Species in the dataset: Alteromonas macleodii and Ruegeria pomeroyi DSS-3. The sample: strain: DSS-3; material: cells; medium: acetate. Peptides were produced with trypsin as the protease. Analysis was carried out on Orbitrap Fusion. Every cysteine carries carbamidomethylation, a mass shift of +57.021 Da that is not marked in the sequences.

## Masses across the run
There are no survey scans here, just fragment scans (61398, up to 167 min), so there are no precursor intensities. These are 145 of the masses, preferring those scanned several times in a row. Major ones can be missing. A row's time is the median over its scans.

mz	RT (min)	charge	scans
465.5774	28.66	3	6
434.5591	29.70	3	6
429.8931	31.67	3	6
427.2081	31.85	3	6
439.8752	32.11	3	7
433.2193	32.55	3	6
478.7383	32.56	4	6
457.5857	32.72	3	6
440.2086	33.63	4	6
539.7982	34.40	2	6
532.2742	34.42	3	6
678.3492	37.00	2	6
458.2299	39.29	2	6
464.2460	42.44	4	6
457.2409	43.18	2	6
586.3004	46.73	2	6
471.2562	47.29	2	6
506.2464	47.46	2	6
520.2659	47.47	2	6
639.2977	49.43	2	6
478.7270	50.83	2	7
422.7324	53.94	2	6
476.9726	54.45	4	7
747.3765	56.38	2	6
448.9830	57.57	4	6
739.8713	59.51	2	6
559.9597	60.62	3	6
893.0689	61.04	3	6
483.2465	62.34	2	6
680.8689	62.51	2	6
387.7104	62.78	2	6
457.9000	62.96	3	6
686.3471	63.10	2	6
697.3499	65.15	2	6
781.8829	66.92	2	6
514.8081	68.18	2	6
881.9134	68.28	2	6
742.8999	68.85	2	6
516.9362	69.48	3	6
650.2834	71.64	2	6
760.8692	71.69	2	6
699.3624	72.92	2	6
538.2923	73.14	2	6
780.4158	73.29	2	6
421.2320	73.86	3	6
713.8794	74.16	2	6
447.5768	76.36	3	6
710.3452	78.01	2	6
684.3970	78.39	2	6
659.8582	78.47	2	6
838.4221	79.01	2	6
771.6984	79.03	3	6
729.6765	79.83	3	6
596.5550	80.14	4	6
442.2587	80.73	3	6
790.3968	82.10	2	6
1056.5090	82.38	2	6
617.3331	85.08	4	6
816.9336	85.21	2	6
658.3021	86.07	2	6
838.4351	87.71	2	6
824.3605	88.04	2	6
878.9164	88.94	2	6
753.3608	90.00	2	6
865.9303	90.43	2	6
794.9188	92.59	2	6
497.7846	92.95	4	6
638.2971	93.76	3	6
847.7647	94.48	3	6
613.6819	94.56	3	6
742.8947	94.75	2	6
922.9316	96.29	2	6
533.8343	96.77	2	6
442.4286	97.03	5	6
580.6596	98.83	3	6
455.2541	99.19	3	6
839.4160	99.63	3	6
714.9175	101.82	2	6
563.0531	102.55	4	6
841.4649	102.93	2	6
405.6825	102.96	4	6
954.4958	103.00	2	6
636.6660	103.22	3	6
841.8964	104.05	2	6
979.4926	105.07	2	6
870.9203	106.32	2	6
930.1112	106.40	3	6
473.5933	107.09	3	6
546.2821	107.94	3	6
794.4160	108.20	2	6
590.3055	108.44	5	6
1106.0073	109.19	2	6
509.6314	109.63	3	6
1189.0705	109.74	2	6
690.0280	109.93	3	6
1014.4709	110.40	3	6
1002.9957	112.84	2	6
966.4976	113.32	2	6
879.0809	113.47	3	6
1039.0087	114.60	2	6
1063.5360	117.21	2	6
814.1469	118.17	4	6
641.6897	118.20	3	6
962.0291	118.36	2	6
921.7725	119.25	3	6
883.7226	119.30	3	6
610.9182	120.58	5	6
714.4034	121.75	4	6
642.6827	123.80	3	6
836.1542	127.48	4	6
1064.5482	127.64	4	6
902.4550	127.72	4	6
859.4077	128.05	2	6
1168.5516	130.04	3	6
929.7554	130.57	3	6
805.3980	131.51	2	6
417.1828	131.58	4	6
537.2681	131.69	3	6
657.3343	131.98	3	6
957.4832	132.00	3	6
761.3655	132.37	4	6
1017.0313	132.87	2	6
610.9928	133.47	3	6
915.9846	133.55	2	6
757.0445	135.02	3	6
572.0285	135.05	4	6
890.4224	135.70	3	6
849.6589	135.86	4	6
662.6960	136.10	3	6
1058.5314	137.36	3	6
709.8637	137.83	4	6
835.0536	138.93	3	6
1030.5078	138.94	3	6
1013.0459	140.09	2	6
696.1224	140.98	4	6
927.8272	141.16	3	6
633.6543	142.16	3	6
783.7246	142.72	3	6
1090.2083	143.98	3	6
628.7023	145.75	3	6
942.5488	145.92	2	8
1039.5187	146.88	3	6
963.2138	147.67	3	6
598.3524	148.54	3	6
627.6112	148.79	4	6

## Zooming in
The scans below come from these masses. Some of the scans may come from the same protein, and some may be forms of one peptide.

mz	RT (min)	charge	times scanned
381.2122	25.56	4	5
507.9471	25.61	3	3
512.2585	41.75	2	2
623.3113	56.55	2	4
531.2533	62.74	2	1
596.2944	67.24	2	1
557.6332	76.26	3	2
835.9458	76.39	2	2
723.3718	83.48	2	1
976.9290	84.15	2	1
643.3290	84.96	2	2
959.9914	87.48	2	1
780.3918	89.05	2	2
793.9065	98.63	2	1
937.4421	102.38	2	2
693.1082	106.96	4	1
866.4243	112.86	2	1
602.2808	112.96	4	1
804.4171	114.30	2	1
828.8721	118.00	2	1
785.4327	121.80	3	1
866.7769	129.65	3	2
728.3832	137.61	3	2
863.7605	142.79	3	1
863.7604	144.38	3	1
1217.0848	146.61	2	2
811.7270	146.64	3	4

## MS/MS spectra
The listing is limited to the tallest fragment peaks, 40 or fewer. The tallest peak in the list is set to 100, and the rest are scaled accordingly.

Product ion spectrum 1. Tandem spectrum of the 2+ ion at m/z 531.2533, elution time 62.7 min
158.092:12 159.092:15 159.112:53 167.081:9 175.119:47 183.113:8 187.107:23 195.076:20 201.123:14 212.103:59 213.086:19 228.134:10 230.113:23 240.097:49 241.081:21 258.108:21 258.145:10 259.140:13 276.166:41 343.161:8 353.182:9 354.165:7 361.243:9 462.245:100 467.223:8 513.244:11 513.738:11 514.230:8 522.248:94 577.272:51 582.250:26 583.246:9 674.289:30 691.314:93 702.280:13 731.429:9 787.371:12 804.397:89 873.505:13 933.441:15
Leading candidate: QELNDWTR - 99%
Marked peaks: 158.092: y1-NH3; 159.092: imm(W); 175.119: y1; 228.134: int. LN; 230.113: a2; 240.097: b2-H2O; 241.081: b2-NH3; 258.108: b2; 259.140: y2-NH3; 276.166: y2; 343.161: int. LND; 353.182: b3-H2O; 354.165: b3-NH3; 462.245: y3; 467.223: y7(2+); 522.248: prec-H2O(2+); 577.272: y4; 582.250: b5-H2O; 674.289: y5-NH3; 691.314: y5; 787.371: y6-NH3; 804.397: y6; 933.441: y7
Looks chimeric with: SVAAGEAITIK, 2+, precursor 530.30. Ions: 187.107: b2; 258.145: b3; 361.243: y3; 731.429: y7; 873.505: y9

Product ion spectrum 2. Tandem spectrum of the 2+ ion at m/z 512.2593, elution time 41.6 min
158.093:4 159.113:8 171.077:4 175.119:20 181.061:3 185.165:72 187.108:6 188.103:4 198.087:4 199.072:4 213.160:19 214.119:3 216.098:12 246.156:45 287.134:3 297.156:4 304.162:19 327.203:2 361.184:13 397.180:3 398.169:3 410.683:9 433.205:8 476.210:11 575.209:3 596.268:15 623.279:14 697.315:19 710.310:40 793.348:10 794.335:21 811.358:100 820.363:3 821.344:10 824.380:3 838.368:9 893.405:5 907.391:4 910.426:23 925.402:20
Leading candidate: IVNTYEER - 99%
Marked peaks: 158.093: y1-NH3; 175.119: y1; 185.165: a2; 188.103: int. NT-CO; 198.087: int. NT-H2O; 213.160: b2; 214.119: int. VN; 216.098: int. NT; 287.134: y2-NH3; 304.162: y2; 327.203: b3; 397.180: y6-H2O(2+); 433.205: y3; 596.268: y4; 697.315: y5; 793.348: y6-H2O; 794.335: y6-NH3; 811.358: y6; 893.405: y7-NH3; 910.426: y7
Looks chimeric with: VSQSFDDAR, 2+, precursor 512.74. Ions: 187.108: b2; 246.156: y2; 361.184: y3; 476.210: y4; 623.279: y5; 710.310: y6; 838.368: y7; 925.402: y8

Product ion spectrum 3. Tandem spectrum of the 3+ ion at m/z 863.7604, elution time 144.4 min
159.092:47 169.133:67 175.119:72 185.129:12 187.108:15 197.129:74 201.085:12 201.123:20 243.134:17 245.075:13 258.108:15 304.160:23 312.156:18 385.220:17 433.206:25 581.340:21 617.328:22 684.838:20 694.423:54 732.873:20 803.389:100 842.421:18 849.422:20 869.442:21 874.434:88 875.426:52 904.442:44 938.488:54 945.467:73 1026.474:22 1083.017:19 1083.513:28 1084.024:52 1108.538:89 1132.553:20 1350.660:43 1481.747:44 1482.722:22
Leading candidate: RIDPVIEDVEDSLYAAGEAIEER - 99%
Marked peaks: 169.133: int. PV-CO; 175.119: y1; 185.129: int. AI; 197.129: int. PV; 201.085: int. EA; 201.123: int. SL; 243.134: int. IE; 245.075: int. ED; 258.108: int. AGE; 304.160: y2; 312.156: int. DPV; 385.220: b3; 433.206: y3; 581.340: b5; 617.328: y5; 684.838: b12(2+); 694.423: b6; 732.873: b13-NH3(2+); 803.389: y7; 849.422: b15-H2O(2+); 874.434: y8; 938.488: b8; 945.467: y9; 1108.538: y10; 1350.660: b12-H2O; 1481.747: b13

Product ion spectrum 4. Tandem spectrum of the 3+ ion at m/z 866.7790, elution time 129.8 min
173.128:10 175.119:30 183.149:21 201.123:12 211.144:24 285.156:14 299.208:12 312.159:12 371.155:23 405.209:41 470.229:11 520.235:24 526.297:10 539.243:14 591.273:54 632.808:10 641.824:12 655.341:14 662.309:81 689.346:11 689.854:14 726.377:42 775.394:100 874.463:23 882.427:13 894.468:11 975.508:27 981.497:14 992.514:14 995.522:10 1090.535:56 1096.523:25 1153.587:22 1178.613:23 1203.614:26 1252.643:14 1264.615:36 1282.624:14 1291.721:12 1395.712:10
Leading candidate: IGGVAQEAPASDVSLIDTVLAADTER - 99%
Marked peaks: 173.128: int. SL-CO; 175.119: y1; 201.123: int. SL; 285.156: int. GGVA; 371.155: int. PASD; 405.209: y3; 520.235: y4; 526.297: b6; 591.273: y5; 655.341: b7; 662.309: y6; 726.377: b8; 775.394: y7; 874.463: y8; 894.468: b10; 975.508: y9; 981.497: b11; 1090.535: y10; 1096.523: b12; 1203.614: y11; 1264.615: b14-H2O; 1282.624: b14; 1395.712: b15

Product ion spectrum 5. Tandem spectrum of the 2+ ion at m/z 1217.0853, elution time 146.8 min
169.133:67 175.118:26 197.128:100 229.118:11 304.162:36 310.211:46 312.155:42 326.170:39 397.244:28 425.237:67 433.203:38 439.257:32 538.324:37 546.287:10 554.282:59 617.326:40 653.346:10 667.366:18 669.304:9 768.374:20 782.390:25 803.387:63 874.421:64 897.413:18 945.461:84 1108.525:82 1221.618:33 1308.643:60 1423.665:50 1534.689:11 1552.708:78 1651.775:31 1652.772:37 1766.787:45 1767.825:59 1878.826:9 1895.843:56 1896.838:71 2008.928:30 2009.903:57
Relative to scan 3, this peptide measures about 156.10 Da lighter. The peaks in common include that scan's y1, y2, y3, y5, y7, y8, y9 and y10. Moved by the same mass: scan 3's b3 to 229.118 (b2 here), b5 to 425.237 (b4 here), b6 to 538.324 (b5 here), b8 to 782.390 (b7 here).
Leading candidate: IDPVIEDVEDSLYAAGEAIEER - 99%
Marked peaks: 169.133: int. PV-CO; 175.118: y1; 197.128: int. PV; 229.118: b2; 304.162: y2; 310.211: int. PVI; 312.155: int. DPV; 326.170: b3; 397.244: a4; 425.237: b4; 433.203: y3; 439.257: int. PVIE; 538.324: b5; 546.287: y4; 554.282: int. PVIED; 617.326: y5; 653.346: int. PVIEDV; 667.366: b6; 782.390: b7; 803.387: y7; 874.421: y8; 945.461: y9; 1108.525: y10; 1221.618: y11; 1308.643: y12; 1423.665: y13; 1534.689: y14-H2O; 1552.708: y14; 1651.775: y15; 1652.772: y15+i; 1878.826: y17-NH3; 1895.843: y17; 1896.838: y17+i; 2008.928: y18

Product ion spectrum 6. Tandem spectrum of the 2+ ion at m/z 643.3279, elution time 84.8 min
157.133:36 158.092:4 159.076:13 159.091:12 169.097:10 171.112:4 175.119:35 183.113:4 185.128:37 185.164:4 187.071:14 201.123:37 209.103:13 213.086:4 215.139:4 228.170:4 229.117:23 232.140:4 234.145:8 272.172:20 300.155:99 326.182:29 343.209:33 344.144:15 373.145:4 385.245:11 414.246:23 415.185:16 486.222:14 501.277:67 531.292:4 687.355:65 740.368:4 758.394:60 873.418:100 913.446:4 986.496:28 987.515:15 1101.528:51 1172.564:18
Leading candidate: LADIDAWSAPAR - 99%
Marked peaks: 157.133: a2; 158.092: y1-NH3; 159.076: int. SA; 159.091: imm(W); 169.097: int. AP; 175.119: y1; 185.128: b2; 187.071: int. AD; 201.123: int. DI-CO; 229.117: int. DI; 300.155: b3; 326.182: y3-NH3; 343.209: y3; 344.144: int. DID; 414.246: y4; 415.185: int. ADID; 501.277: y5; 687.355: y6; 758.394: y7; 873.418: y8; 986.496: y9; 1101.528: y10; 1172.564: y11

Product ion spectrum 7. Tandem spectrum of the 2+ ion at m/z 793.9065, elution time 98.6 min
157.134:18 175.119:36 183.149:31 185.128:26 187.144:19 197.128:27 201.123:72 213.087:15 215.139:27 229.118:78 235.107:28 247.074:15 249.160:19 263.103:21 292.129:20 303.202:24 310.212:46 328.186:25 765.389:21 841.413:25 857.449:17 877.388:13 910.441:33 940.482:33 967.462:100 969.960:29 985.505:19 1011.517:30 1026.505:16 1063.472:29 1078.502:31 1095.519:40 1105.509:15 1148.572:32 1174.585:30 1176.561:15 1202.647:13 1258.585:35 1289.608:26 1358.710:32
Leading candidate: LTLYQGPYEQFAR as its M+1 isotope - 99%
Marked peaks: 175.119: y1; 187.144: a2; 197.128: b2-H2O; 215.139: b2; 310.212: b3-H2O; 910.441: y7; 967.462: y8; 1078.502: y9-NH3; 1095.519: y9; 1176.561: b10-NH3; 1258.585: y10

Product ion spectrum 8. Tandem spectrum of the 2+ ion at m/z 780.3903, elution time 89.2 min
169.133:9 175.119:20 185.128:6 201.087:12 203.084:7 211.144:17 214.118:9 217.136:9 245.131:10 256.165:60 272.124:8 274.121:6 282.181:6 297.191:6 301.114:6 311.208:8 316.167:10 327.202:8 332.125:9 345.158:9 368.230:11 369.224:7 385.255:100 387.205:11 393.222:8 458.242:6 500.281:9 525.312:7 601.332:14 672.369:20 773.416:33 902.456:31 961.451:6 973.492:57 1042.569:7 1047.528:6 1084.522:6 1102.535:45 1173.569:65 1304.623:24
Leading candidate: AALMAEAETATDPIR - 99%
Marked peaks: 175.119: y1; 185.128: int. AL; 201.087: int. AE; 203.084: int. MA; 211.144: int. PI; 217.136: int. LM-CO; 245.131: int. LM; 256.165: b3; 272.124: int. AEA; 316.167: int. ALM; 332.125: int. MAE; 368.230: y3-NH3; 385.255: y3; 387.205: b4; 458.242: b5; 500.281: y4; 601.332: y5; 672.369: y6; 773.416: y7; 902.456: y8; 973.492: y9; 1084.522: y10-H2O; 1102.535: y10; 1173.569: y11; 1304.623: y12

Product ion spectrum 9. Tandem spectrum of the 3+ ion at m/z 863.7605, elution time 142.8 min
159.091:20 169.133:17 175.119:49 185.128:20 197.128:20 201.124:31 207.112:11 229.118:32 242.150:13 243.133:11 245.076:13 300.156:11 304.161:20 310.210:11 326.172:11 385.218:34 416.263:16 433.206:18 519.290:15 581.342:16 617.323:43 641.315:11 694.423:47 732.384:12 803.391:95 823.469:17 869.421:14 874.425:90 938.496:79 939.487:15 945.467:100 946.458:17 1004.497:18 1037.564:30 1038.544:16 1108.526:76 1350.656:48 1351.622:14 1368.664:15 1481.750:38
Same precursor as scan 3, but 2 min earlier. The peaks in common include that scan's y1, y2, y3, y5, y7, y8, y9 and y10.
Leading candidate: RIDPVIEDVEDSLYAAGEAIEER - 99%
Marked peaks: 169.133: int. PV-CO; 175.119: y1; 185.128: int. AI; 197.128: int. PV; 201.124: int. SL; 229.118: int. ID; 243.133: int. IE; 245.076: int. ED; 300.156: y5-H2O(2+); 304.161: y2; 326.172: int. IDP; 385.218: b3; 433.206: y3; 519.290: b9(2+); 581.342: b5; 617.323: y5; 641.315: b11(2+); 694.423: b6; 803.391: y7; 823.469: b7; 874.425: y8; 938.496: b8; 945.467: y9; 1037.564: b9; 1108.526: y10; 1350.656: b12-H2O; 1351.622: b12-NH3; 1368.664: b12; 1481.750: b13

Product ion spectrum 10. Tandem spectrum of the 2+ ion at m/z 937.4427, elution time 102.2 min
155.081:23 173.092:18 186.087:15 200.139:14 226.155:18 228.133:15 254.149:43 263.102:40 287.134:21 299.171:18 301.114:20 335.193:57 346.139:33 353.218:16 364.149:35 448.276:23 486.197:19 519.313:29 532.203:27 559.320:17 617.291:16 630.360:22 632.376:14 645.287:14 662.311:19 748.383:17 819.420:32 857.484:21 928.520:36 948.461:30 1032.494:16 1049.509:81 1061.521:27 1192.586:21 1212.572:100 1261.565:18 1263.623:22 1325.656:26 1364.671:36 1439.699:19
Leading candidate: FDTANLYTEANDAISTK - 99%
Marked peaks: 155.081: int. TA-H2O; 173.092: int. TA; 186.087: int. AN; 200.139: int. NL-CO; 228.133: int. NL; 263.102: b2; 287.134: int. TAN; 299.171: int. ANL; 301.114: int. AND; 335.193: y3; 346.139: b3-H2O; 364.149: b3; 448.276: y4; 519.313: y5; 532.203: b5-NH3; 645.287: b6-NH3; 662.311: b6; 748.383: y7; 819.420: y8; 948.461: y9; 1049.509: y10; 1212.572: y11; 1325.656: y12; 1439.699: y13

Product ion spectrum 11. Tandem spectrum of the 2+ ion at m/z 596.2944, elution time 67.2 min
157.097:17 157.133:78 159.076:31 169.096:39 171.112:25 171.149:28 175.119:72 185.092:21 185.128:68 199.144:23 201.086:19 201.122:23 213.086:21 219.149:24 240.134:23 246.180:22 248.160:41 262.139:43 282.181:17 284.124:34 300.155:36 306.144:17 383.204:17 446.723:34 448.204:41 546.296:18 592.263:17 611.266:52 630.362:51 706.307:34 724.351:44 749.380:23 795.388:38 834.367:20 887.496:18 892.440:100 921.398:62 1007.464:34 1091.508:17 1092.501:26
Leading candidate: LADPALYADDK - 90%
Marked peaks: 157.133: a2; 169.096: int. PA; 185.092: int. DP-CO; 185.128: b2; 213.086: int. DP; 262.139: y2; 282.181: int. PAL; 284.124: int. ADP; 300.155: b3; 446.723: y8(2+); 448.204: y4; 611.266: y5; 724.351: y6; 795.388: y7; 892.440: y8; 1007.464: y9

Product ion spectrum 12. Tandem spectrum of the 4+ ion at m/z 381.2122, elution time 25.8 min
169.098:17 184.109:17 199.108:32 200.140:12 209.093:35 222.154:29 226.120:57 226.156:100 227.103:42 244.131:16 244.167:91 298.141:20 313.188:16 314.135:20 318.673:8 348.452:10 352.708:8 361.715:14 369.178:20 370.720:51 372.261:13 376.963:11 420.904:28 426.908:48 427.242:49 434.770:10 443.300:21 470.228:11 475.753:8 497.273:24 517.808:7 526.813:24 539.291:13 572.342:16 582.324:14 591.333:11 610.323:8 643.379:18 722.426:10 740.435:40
Leading candidate: DKPESPKPAEAKPK - 99%
Marked peaks: 169.098: int. PA; 200.140: int. AK; 222.154: y4(2+); 226.120: b2-H2O; 226.156: y2-H2O; 227.103: b2-NH3; 244.131: b2; 244.167: y2; 298.141: int. PAE; 313.188: a3; 314.135: int. PES; 361.715: y7-H2O(2+); 369.178: int. PAEA; 370.720: y7(2+); 372.261: y3; 376.963: prec-NH3(4+); 426.908: y12(3+); 427.242: y12(3+)+i; 434.770: y8(2+); 443.300: y4; 470.228: b4; 475.753: b9(2+); 497.273: int. PAEAK; 517.808: y10-H2O(2+); 526.813: y10(2+); 572.342: y5; 582.324: y11-H2O(2+); 591.333: y11(2+); 643.379: y6; 722.426: y7-H2O; 740.435: y7

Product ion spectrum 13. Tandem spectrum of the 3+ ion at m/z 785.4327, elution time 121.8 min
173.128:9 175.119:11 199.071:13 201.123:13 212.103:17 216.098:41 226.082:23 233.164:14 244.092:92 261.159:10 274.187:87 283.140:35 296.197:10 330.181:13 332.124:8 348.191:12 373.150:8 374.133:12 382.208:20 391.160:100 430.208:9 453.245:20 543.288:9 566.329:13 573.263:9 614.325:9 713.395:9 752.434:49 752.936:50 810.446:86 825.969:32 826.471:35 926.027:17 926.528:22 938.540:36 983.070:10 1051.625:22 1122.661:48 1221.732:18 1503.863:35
Leading candidate: NEFLSIFPNAVAIKPVAGPDVR - 99%
Marked peaks: 173.128: int. LS-CO; 175.119: y1; 201.123: int. LS; 212.103: int. PN; 216.098: a2; 226.082: b2-H2O; 233.164: int. FL-CO; 244.092: b2; 261.159: int. FL; 274.187: y2; 283.140: int. PNA; 348.191: y7-H2O(2+); 373.150: b3-H2O; 374.133: b3-NH3; 382.208: int. PNAV; 391.160: b3; 430.208: int. FPNA; 453.245: int. PNAVA; 543.288: y5; 566.329: int. PNAVAI; 573.263: b5-H2O; 614.325: y6; 713.395: y7; 752.434: y15(2+); 752.936: y15(2+)+i; 810.446: y8; 825.969: y16(2+); 826.471: y16(2+)+i; 926.027: y18(2+); 926.528: y18(2+)+i; 938.540: y9; 1051.625: y10; 1122.661: y11; 1221.732: y12; 1503.863: y15

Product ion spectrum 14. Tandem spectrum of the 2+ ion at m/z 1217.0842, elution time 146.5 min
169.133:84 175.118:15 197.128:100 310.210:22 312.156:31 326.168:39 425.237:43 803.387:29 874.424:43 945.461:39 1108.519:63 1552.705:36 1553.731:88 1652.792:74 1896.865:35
The same precursor as scan 5 and at about the same time. The peaks in common include scan 5's b3, b4, y1, y7, y8, y9, y10 and y14.
Leading candidate: IDPVIEDVEDSLYAAGEAIEER - 90%
Marked peaks: 169.133: int. PV-CO; 175.118: y1; 197.128: int. PV; 310.210: int. PVI; 312.156: int. DPV; 326.168: b3; 425.237: b4; 803.387: y7; 874.424: y8; 945.461: y9; 1108.519: y10; 1552.705: y14

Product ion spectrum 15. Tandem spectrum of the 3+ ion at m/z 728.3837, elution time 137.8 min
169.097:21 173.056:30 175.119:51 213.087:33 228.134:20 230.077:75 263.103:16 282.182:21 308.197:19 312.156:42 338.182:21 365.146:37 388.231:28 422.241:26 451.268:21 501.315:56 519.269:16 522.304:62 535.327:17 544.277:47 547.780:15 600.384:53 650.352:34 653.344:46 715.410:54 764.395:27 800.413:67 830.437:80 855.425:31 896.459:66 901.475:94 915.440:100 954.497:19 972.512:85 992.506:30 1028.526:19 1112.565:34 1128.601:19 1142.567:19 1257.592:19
Leading candidate: DPVPALFDVTGVAADDVLNVR - 99%
Marked peaks: 169.097: int. PA; 175.119: y1; 213.087: b2; 228.134: int. LN; 263.103: int. FD; 282.182: int. PAL; 312.156: b3; 388.231: y3; 501.315: y4; 544.277: int. PALFD; 600.384: y5; 715.410: y6; 830.437: y7; 855.425: b8; 901.475: y8; 954.497: b9; 972.512: y9; 1112.565: b11; 1128.601: y11

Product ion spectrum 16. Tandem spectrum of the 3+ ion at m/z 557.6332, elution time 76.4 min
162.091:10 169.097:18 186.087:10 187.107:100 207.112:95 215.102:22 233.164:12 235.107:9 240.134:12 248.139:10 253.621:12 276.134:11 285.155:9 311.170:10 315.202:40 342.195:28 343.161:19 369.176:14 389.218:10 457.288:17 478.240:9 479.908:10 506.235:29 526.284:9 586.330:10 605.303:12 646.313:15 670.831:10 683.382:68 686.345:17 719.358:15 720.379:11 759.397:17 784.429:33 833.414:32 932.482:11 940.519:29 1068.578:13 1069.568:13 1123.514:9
Leading candidate: DVQFIQGVTPEGRPK - 99%
Marked peaks: 186.087: int. QG; 187.107: a2; 215.102: b2; 248.139: int. QF-CO; 276.134: int. QF; 285.155: y5-NH3(2+); 342.195: y6(2+); 343.161: b3; 389.218: int. QFI; 457.288: y4; 526.284: y10-NH3(2+); 586.330: y5; 683.382: y6; 720.379: y13-NH3(2+); 784.429: y7; 940.519: y9; 1068.578: y10

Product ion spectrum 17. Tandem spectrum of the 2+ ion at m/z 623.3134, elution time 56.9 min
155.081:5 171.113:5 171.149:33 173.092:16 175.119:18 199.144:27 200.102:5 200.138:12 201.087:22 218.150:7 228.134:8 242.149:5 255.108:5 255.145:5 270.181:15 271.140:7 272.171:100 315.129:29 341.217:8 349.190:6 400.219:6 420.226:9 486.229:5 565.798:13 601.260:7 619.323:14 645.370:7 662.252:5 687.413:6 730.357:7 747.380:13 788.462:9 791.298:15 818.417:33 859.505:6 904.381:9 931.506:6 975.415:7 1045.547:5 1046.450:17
Leading candidate: AENLAQAQAMAK - 99%
Marked peaks: 173.092: a2; 200.138: y2-H2O; 201.087: b2; 218.150: y2; 271.140: int. AQA; 315.129: b3; 349.190: y3; 420.226: y4; 619.323: y6; 730.357: y7-NH3; 747.380: y7; 818.417: y8; 931.506: y9; 1045.547: y10
Looks chimeric with: VVAAIEDCDPR, 2+, precursor 622.80. Ions: 175.119: y1; 199.144: b2; 270.181: b3; 272.171: y2; 341.217: b4; 662.252: y5; 791.298: y6; 904.381: y7; 975.415: y8; 1046.450: y9

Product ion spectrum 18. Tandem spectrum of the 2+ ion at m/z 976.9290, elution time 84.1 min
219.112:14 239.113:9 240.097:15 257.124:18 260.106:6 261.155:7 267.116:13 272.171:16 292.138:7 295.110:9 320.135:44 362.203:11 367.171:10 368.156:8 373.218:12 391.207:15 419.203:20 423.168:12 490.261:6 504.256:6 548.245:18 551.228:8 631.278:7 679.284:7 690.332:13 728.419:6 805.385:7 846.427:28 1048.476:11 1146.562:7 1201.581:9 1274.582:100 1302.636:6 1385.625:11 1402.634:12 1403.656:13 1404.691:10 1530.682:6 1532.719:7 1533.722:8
Leading candidate: YMQQQPESDGVWMTPR - 90%
Marked peaks: 257.124: int. QQ; 260.106: int. MQ; 267.116: a2; 272.171: y2; 295.110: b2; 373.218: y3; 423.168: b3; 504.256: y4; 551.228: b4; 679.284: b5; 690.332: y5; 846.427: y7; 1048.476: y9; 1274.582: y11; 1385.625: y12-NH3; 1402.634: y12; 1530.682: y13

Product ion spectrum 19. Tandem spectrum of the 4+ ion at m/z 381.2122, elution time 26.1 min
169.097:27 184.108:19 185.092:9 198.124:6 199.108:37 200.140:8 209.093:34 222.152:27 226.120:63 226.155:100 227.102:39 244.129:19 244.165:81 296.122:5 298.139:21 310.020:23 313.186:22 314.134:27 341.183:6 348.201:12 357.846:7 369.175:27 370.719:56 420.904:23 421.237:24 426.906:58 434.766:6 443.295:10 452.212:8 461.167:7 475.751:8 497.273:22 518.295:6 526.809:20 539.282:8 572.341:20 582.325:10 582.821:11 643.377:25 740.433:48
The same precursor as scan 12 and at about the same time. The peaks in common include that scan's y4(2+), y5, y6, y7, y7(2+), y8(2+), y10(2+) and y12(3+).
Leading candidate: DKPESPKPAEAKPK - 99%
Marked peaks: 169.097: int. PA; 185.092: int. SP; 200.140: int. AK; 222.152: y4(2+); 226.120: b2-H2O; 226.155: y2-H2O; 227.102: b2-NH3; 244.129: b2; 244.165: y2; 296.122: int. PES-H2O; 298.139: int. PAE; 313.186: a3; 314.134: int. PES; 341.183: b3; 369.175: int. PAEA; 370.719: y7(2+); 426.906: y12(3+); 434.766: y8(2+); 443.295: y4; 452.212: b4-H2O; 475.751: b9(2+); 497.273: int. PAEAK; 518.295: y10-NH3(2+); 526.809: y10(2+); 539.282: int. PESPK; 572.341: y5; 582.325: y11-H2O(2+); 582.821: y11-NH3(2+); 643.377: y6; 740.433: y7

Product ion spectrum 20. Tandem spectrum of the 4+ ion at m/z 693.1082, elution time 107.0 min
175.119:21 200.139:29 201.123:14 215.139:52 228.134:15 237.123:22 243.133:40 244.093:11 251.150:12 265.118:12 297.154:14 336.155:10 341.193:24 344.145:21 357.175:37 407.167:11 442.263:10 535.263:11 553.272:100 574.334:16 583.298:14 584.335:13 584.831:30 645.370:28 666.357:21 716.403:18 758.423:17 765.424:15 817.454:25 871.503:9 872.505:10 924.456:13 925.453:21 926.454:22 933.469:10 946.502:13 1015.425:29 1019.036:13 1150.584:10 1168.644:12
Leading candidate: IENITYAVEGRPLFDGASAVIPDGHK - 90%
Marked peaks: 200.139: int. NI-CO; 215.139: a2; 228.134: int. NI; 237.123: int. TY-CO; 243.133: b2; 244.093: int. EN; 265.118: int. TY; 336.155: int. TYA; 341.193: y3; 357.175: b3; 407.167: int. PDGH; 535.263: y5-H2O; 553.272: y5; 666.357: y6; 765.424: y7; 933.469: y18(2+); 1150.584: y22(2+)

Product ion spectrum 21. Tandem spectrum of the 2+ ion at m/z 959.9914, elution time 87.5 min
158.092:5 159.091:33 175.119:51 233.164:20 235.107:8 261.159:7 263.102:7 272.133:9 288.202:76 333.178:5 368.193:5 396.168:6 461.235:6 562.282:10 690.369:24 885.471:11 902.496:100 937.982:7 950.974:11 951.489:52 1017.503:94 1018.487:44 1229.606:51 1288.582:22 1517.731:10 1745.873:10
Leading candidate: IFWSRPDDQSATIINR - 90%
Marked peaks: 158.092: y1-NH3; 159.091: imm(W); 175.119: y1; 233.164: a2; 261.159: b2; 272.133: y2-NH3; 690.369: b5; 885.471: y8-NH3; 902.496: y8; 950.974: prec-H2O(2+); 1229.606: y11; 1517.731: b13

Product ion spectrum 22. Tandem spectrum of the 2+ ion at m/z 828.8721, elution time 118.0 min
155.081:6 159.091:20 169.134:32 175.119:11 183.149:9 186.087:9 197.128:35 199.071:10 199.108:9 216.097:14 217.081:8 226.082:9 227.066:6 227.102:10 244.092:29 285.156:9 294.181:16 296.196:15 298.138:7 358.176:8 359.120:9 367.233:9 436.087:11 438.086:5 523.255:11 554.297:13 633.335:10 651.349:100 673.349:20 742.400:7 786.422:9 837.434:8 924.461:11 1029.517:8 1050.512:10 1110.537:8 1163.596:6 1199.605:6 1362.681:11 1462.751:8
Leading candidate: NEDTSWSWPPYFK - 99%
Marked peaks: 159.091: imm(W); 199.071: int. DT-H2O; 216.097: a2; 217.081: int. DT; 226.082: b2-H2O; 227.066: b2-NH3; 244.092: b2; 294.181: y2; 358.176: int. PPY; 359.120: b3; 554.297: y4; 651.349: y5; 837.434: y6; 924.461: y7; 1110.537: y8

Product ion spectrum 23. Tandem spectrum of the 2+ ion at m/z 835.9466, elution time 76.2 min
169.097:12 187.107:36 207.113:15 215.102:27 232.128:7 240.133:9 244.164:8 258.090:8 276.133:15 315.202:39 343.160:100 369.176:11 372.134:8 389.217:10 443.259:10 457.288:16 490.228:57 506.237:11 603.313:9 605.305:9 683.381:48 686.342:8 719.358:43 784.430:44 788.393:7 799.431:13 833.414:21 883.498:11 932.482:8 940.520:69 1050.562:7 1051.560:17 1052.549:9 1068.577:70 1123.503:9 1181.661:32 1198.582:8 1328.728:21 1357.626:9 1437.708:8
Same neutral mass as scan 16, in a different charge state and at about the same time. The peaks in common include that scan's b2, b3, y4, y6, y7, y9 and y10.
Leading candidate: DVQFIQGVTPEGRPK - 99%
Marked peaks: 187.107: a2; 215.102: b2; 244.164: y2; 276.133: int. QF; 343.160: b3; 389.217: int. QFI; 457.288: y4; 490.228: b4; 603.313: b5; 683.381: y6; 784.430: y7; 788.393: b7; 883.498: y8; 940.520: y9; 1050.562: y10-H2O; 1051.560: y10-NH3; 1068.577: y10; 1181.661: y11; 1328.728: y12

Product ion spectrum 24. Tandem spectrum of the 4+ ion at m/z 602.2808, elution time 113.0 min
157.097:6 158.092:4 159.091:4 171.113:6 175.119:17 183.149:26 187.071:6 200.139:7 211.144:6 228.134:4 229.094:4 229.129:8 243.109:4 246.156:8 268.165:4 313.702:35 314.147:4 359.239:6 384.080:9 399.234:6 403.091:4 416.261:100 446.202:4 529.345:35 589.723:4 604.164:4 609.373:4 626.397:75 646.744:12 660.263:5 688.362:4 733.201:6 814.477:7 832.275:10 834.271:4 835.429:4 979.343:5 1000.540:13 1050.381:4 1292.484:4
Leading candidate: unassigned

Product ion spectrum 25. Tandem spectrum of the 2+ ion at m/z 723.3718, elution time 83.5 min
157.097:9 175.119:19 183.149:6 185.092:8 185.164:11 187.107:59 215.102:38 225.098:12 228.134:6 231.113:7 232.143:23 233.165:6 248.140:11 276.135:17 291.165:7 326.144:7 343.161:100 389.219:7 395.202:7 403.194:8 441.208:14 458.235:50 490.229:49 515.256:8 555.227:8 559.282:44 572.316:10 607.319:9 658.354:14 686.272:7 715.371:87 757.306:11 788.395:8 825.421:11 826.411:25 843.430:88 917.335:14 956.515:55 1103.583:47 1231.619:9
Against scan 16, the neutral mass is about 225.15 Da lighter. The peaks in common include scan 16's b2 and b3. Moved by the same mass: that scan's y4 to 232.143 (y2 here), y6 to 458.235 (y4 here), y7 to 559.282 (y5 here), y9 to 715.371 (y7 here), y10 to 843.430 (y8 here).
Leading candidate: DVQFIQGVTPEGR - 99%
Marked peaks: 157.097: int. GV; 175.119: y1; 187.107: a2; 215.102: b2; 228.134: int. VQ; 232.143: y2; 248.140: int. QF-CO; 276.135: int. QF; 343.161: b3; 389.219: int. QFI; 441.208: y4-NH3; 458.235: y4; 490.229: b4; 559.282: y5; 607.319: y11-H2O(2+); 658.354: y6; 715.371: y7; 788.395: b7; 825.421: y8-H2O; 826.411: y8-NH3; 843.430: y8; 956.515: y9; 1103.583: y10

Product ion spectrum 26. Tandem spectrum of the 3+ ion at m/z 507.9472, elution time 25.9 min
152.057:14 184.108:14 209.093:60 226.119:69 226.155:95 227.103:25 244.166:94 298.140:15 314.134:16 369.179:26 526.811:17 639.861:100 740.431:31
The same neutral mass as scan 12, at another charge and at about the same time. The peaks in common include scan 12's y2, y7 and y10(2+).
Leading candidate: DKPESPKPAEAKPK - 90%
Marked peaks: 226.119: b2-H2O; 226.155: y2-H2O; 227.103: b2-NH3; 244.166: y2; 298.140: int. PAE; 314.134: int. PES; 369.179: int. PAEA; 526.811: y10(2+); 639.861: y12(2+); 740.431: y7

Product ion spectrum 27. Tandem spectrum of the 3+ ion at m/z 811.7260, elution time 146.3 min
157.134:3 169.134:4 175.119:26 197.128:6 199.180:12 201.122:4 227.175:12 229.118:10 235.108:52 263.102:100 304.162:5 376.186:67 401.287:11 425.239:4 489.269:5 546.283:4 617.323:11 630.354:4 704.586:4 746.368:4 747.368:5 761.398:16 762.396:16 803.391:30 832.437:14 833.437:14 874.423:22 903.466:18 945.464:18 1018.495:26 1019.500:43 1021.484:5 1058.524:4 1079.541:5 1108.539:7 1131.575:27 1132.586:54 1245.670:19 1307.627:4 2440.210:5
The same neutral mass as scan 5, in a different charge state and at about the same time. The peaks in common include scan 5's y1, y2, y4, y5, y7, y8, y9 and y10.
Leading candidate: IDPVIEDVEDSLYAAGEAIEER - 99%
Marked peaks: 175.119: y1; 201.122: a2; 229.118: b2; 304.162: y2; 425.239: b4; 546.283: y4; 617.323: y5; 746.368: y6; 803.391: y7; 874.423: y8; 945.464: y9; 1108.539: y10; 1307.627: b12-H2O

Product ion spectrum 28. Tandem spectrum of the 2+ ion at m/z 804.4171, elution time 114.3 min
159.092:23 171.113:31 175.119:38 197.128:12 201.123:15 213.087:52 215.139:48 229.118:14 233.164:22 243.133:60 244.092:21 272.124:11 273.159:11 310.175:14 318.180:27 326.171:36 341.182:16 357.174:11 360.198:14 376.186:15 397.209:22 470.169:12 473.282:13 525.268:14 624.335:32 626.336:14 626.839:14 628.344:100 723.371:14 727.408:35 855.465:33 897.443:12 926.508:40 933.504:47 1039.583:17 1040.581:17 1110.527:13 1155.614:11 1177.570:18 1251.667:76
Leading candidate: AVFLDEPLANLDYK - 90%
Marked peaks: 171.113: b2; 310.175: y2; 318.180: b3; 723.371: y6; 933.504: y8; 1177.570: y10
Looks chimeric with: ELLPDLAQVPGALDR, 2+, precursor 803.94. Ions: 175.119: y1; 243.133: b2; 628.344: y6; 727.408: y7; 855.465: y8; 926.508: y9; 1039.583: y10; 1251.667: y12

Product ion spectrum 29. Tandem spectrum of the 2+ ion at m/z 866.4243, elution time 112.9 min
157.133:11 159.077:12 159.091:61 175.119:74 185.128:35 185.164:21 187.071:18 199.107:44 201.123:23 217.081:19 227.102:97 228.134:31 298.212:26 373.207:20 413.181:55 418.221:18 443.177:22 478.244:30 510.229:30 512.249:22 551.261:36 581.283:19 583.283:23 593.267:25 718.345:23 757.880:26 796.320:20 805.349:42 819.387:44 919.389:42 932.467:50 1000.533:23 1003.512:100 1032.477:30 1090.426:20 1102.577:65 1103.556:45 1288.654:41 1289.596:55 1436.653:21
Leading candidate: DTPEWVAITHYGWR as its M+1 isotope - 90%
Marked peaks: 159.091: imm(W); 175.119: y1; 217.081: b2; 413.181: int. PEW; 418.221: y3; 443.177: b4; 512.249: int. PEWV; 581.283: y4; 583.283: int. PEWVA; 718.345: y5; 757.880: y12(2+); 819.387: y6; 932.467: y7; 1003.512: y8; 1102.577: y9; 1288.654: y10

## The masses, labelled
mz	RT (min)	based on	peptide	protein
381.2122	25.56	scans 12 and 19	DKPESPKPAEAKPK	ABC transporter, ATP-binding protein (Q5LQP2)
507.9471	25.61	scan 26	DKPESPKPAEAKPK	ABC transporter, ATP-binding protein (Q5LQP2)
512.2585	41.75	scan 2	IVNTYEER	DUF1523 domain-containing protein (Q5LN92)
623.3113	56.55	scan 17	AENLAQAQAMAK	ABC transporter, ATP-binding protein (Q5LQP2)
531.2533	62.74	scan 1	QELNDWTR	DUF1523 domain-containing protein (Q5LN92)
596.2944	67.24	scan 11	LADPALYADDK	ABC transporter, ATP-binding protein (Q5LQP2)
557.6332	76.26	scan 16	DVQFIQGVTPEGRPK	DUF1523 domain-containing protein (Q5LN92)
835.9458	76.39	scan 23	DVQFIQGVTPEGRPK	DUF1523 domain-containing protein (Q5LN92)
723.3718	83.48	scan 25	DVQFIQGVTPEGR	DUF1523 domain-containing protein (Q5LN92)
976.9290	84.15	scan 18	YMQQQPESDGVWMTPR	SH3b domain-containing protein (Q5LWJ8)
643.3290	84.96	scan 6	LADIDAWSAPAR	ABC transporter, ATP-binding protein (Q5LQP2)
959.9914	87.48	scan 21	IFWSRPDDQSATIINR	DUF1523 domain-containing protein (Q5LN92)
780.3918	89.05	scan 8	AALMAEAETATDPIR	ABC transporter, ATP-binding protein (Q5LQP2)
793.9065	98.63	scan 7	LTLYQGPYEQFAR as its M+1 isotope	ABC transporter, ATP-binding protein (Q5LQP2)
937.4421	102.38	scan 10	FDTANLYTEANDAISTK	DUF1523 domain-containing protein (Q5LN92)
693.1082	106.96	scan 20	IENITYAVEGRPLFDGASAVIPDGHK	ABC transporter, ATP-binding protein (Q5LQP2)
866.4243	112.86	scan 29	DTPEWVAITHYGWR as its M+1 isotope	DUF1523 domain-containing protein (Q5LN92)
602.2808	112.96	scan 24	unlabelled	-
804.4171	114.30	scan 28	AVFLDEPLANLDYK	Sugar ABC transporter, ATP-binding protein (Q5LVT6)
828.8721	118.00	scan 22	NEDTSWSWPPYFK	DUF1523 domain-containing protein (Q5LN92)
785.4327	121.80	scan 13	NEFLSIFPNAVAIKPVAGPDVR	DUF1523 domain-containing protein (Q5LN92)
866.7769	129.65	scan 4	IGGVAQEAPASDVSLIDTVLAADTER	ABC transporter, ATP-binding protein (Q5LQP2)
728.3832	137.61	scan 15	DPVPALFDVTGVAADDVLNVR	SH3b domain-containing protein (Q5LWJ8)
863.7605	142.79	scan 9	RIDPVIEDVEDSLYAAGEAIEER	DUF1523 domain-containing protein (Q5LN92)
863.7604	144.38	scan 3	RIDPVIEDVEDSLYAAGEAIEER	DUF1523 domain-containing protein (Q5LN92)
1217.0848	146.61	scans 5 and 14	IDPVIEDVEDSLYAAGEAIEER	DUF1523 domain-containing protein (Q5LN92)
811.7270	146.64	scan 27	IDPVIEDVEDSLYAAGEAIEER	DUF1523 domain-containing protein (Q5LN92)

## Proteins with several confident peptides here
- Scans 1, 2, 3, 5, 9, 10, 13, 14, 16, 21, 22, 23, 25, 27 and 29: 11 peptides of DUF1523 domain-containing protein (SPO3320, Q5LN92). These scans cover residues 32-78, 82-147 and 178-200 of its 214 residues.
- Scans 4, 6, 7, 8, 11, 12, 17, 19, 20 and 26: 8 peptides of ABC transporter, ATP-binding protein (SPO2446, Q5LQP2). These scans cover residues 4-29, 66-106, 114-125, 221-233, 236-247, 520-533 and 568-578 of its 616 residues.
- Scans 15 and 18: 2 peptides of SH3b domain-containing protein (SPO0041, Q5LWJ8). These scans cover residues 18-38 and 85-100 of its 194 residues.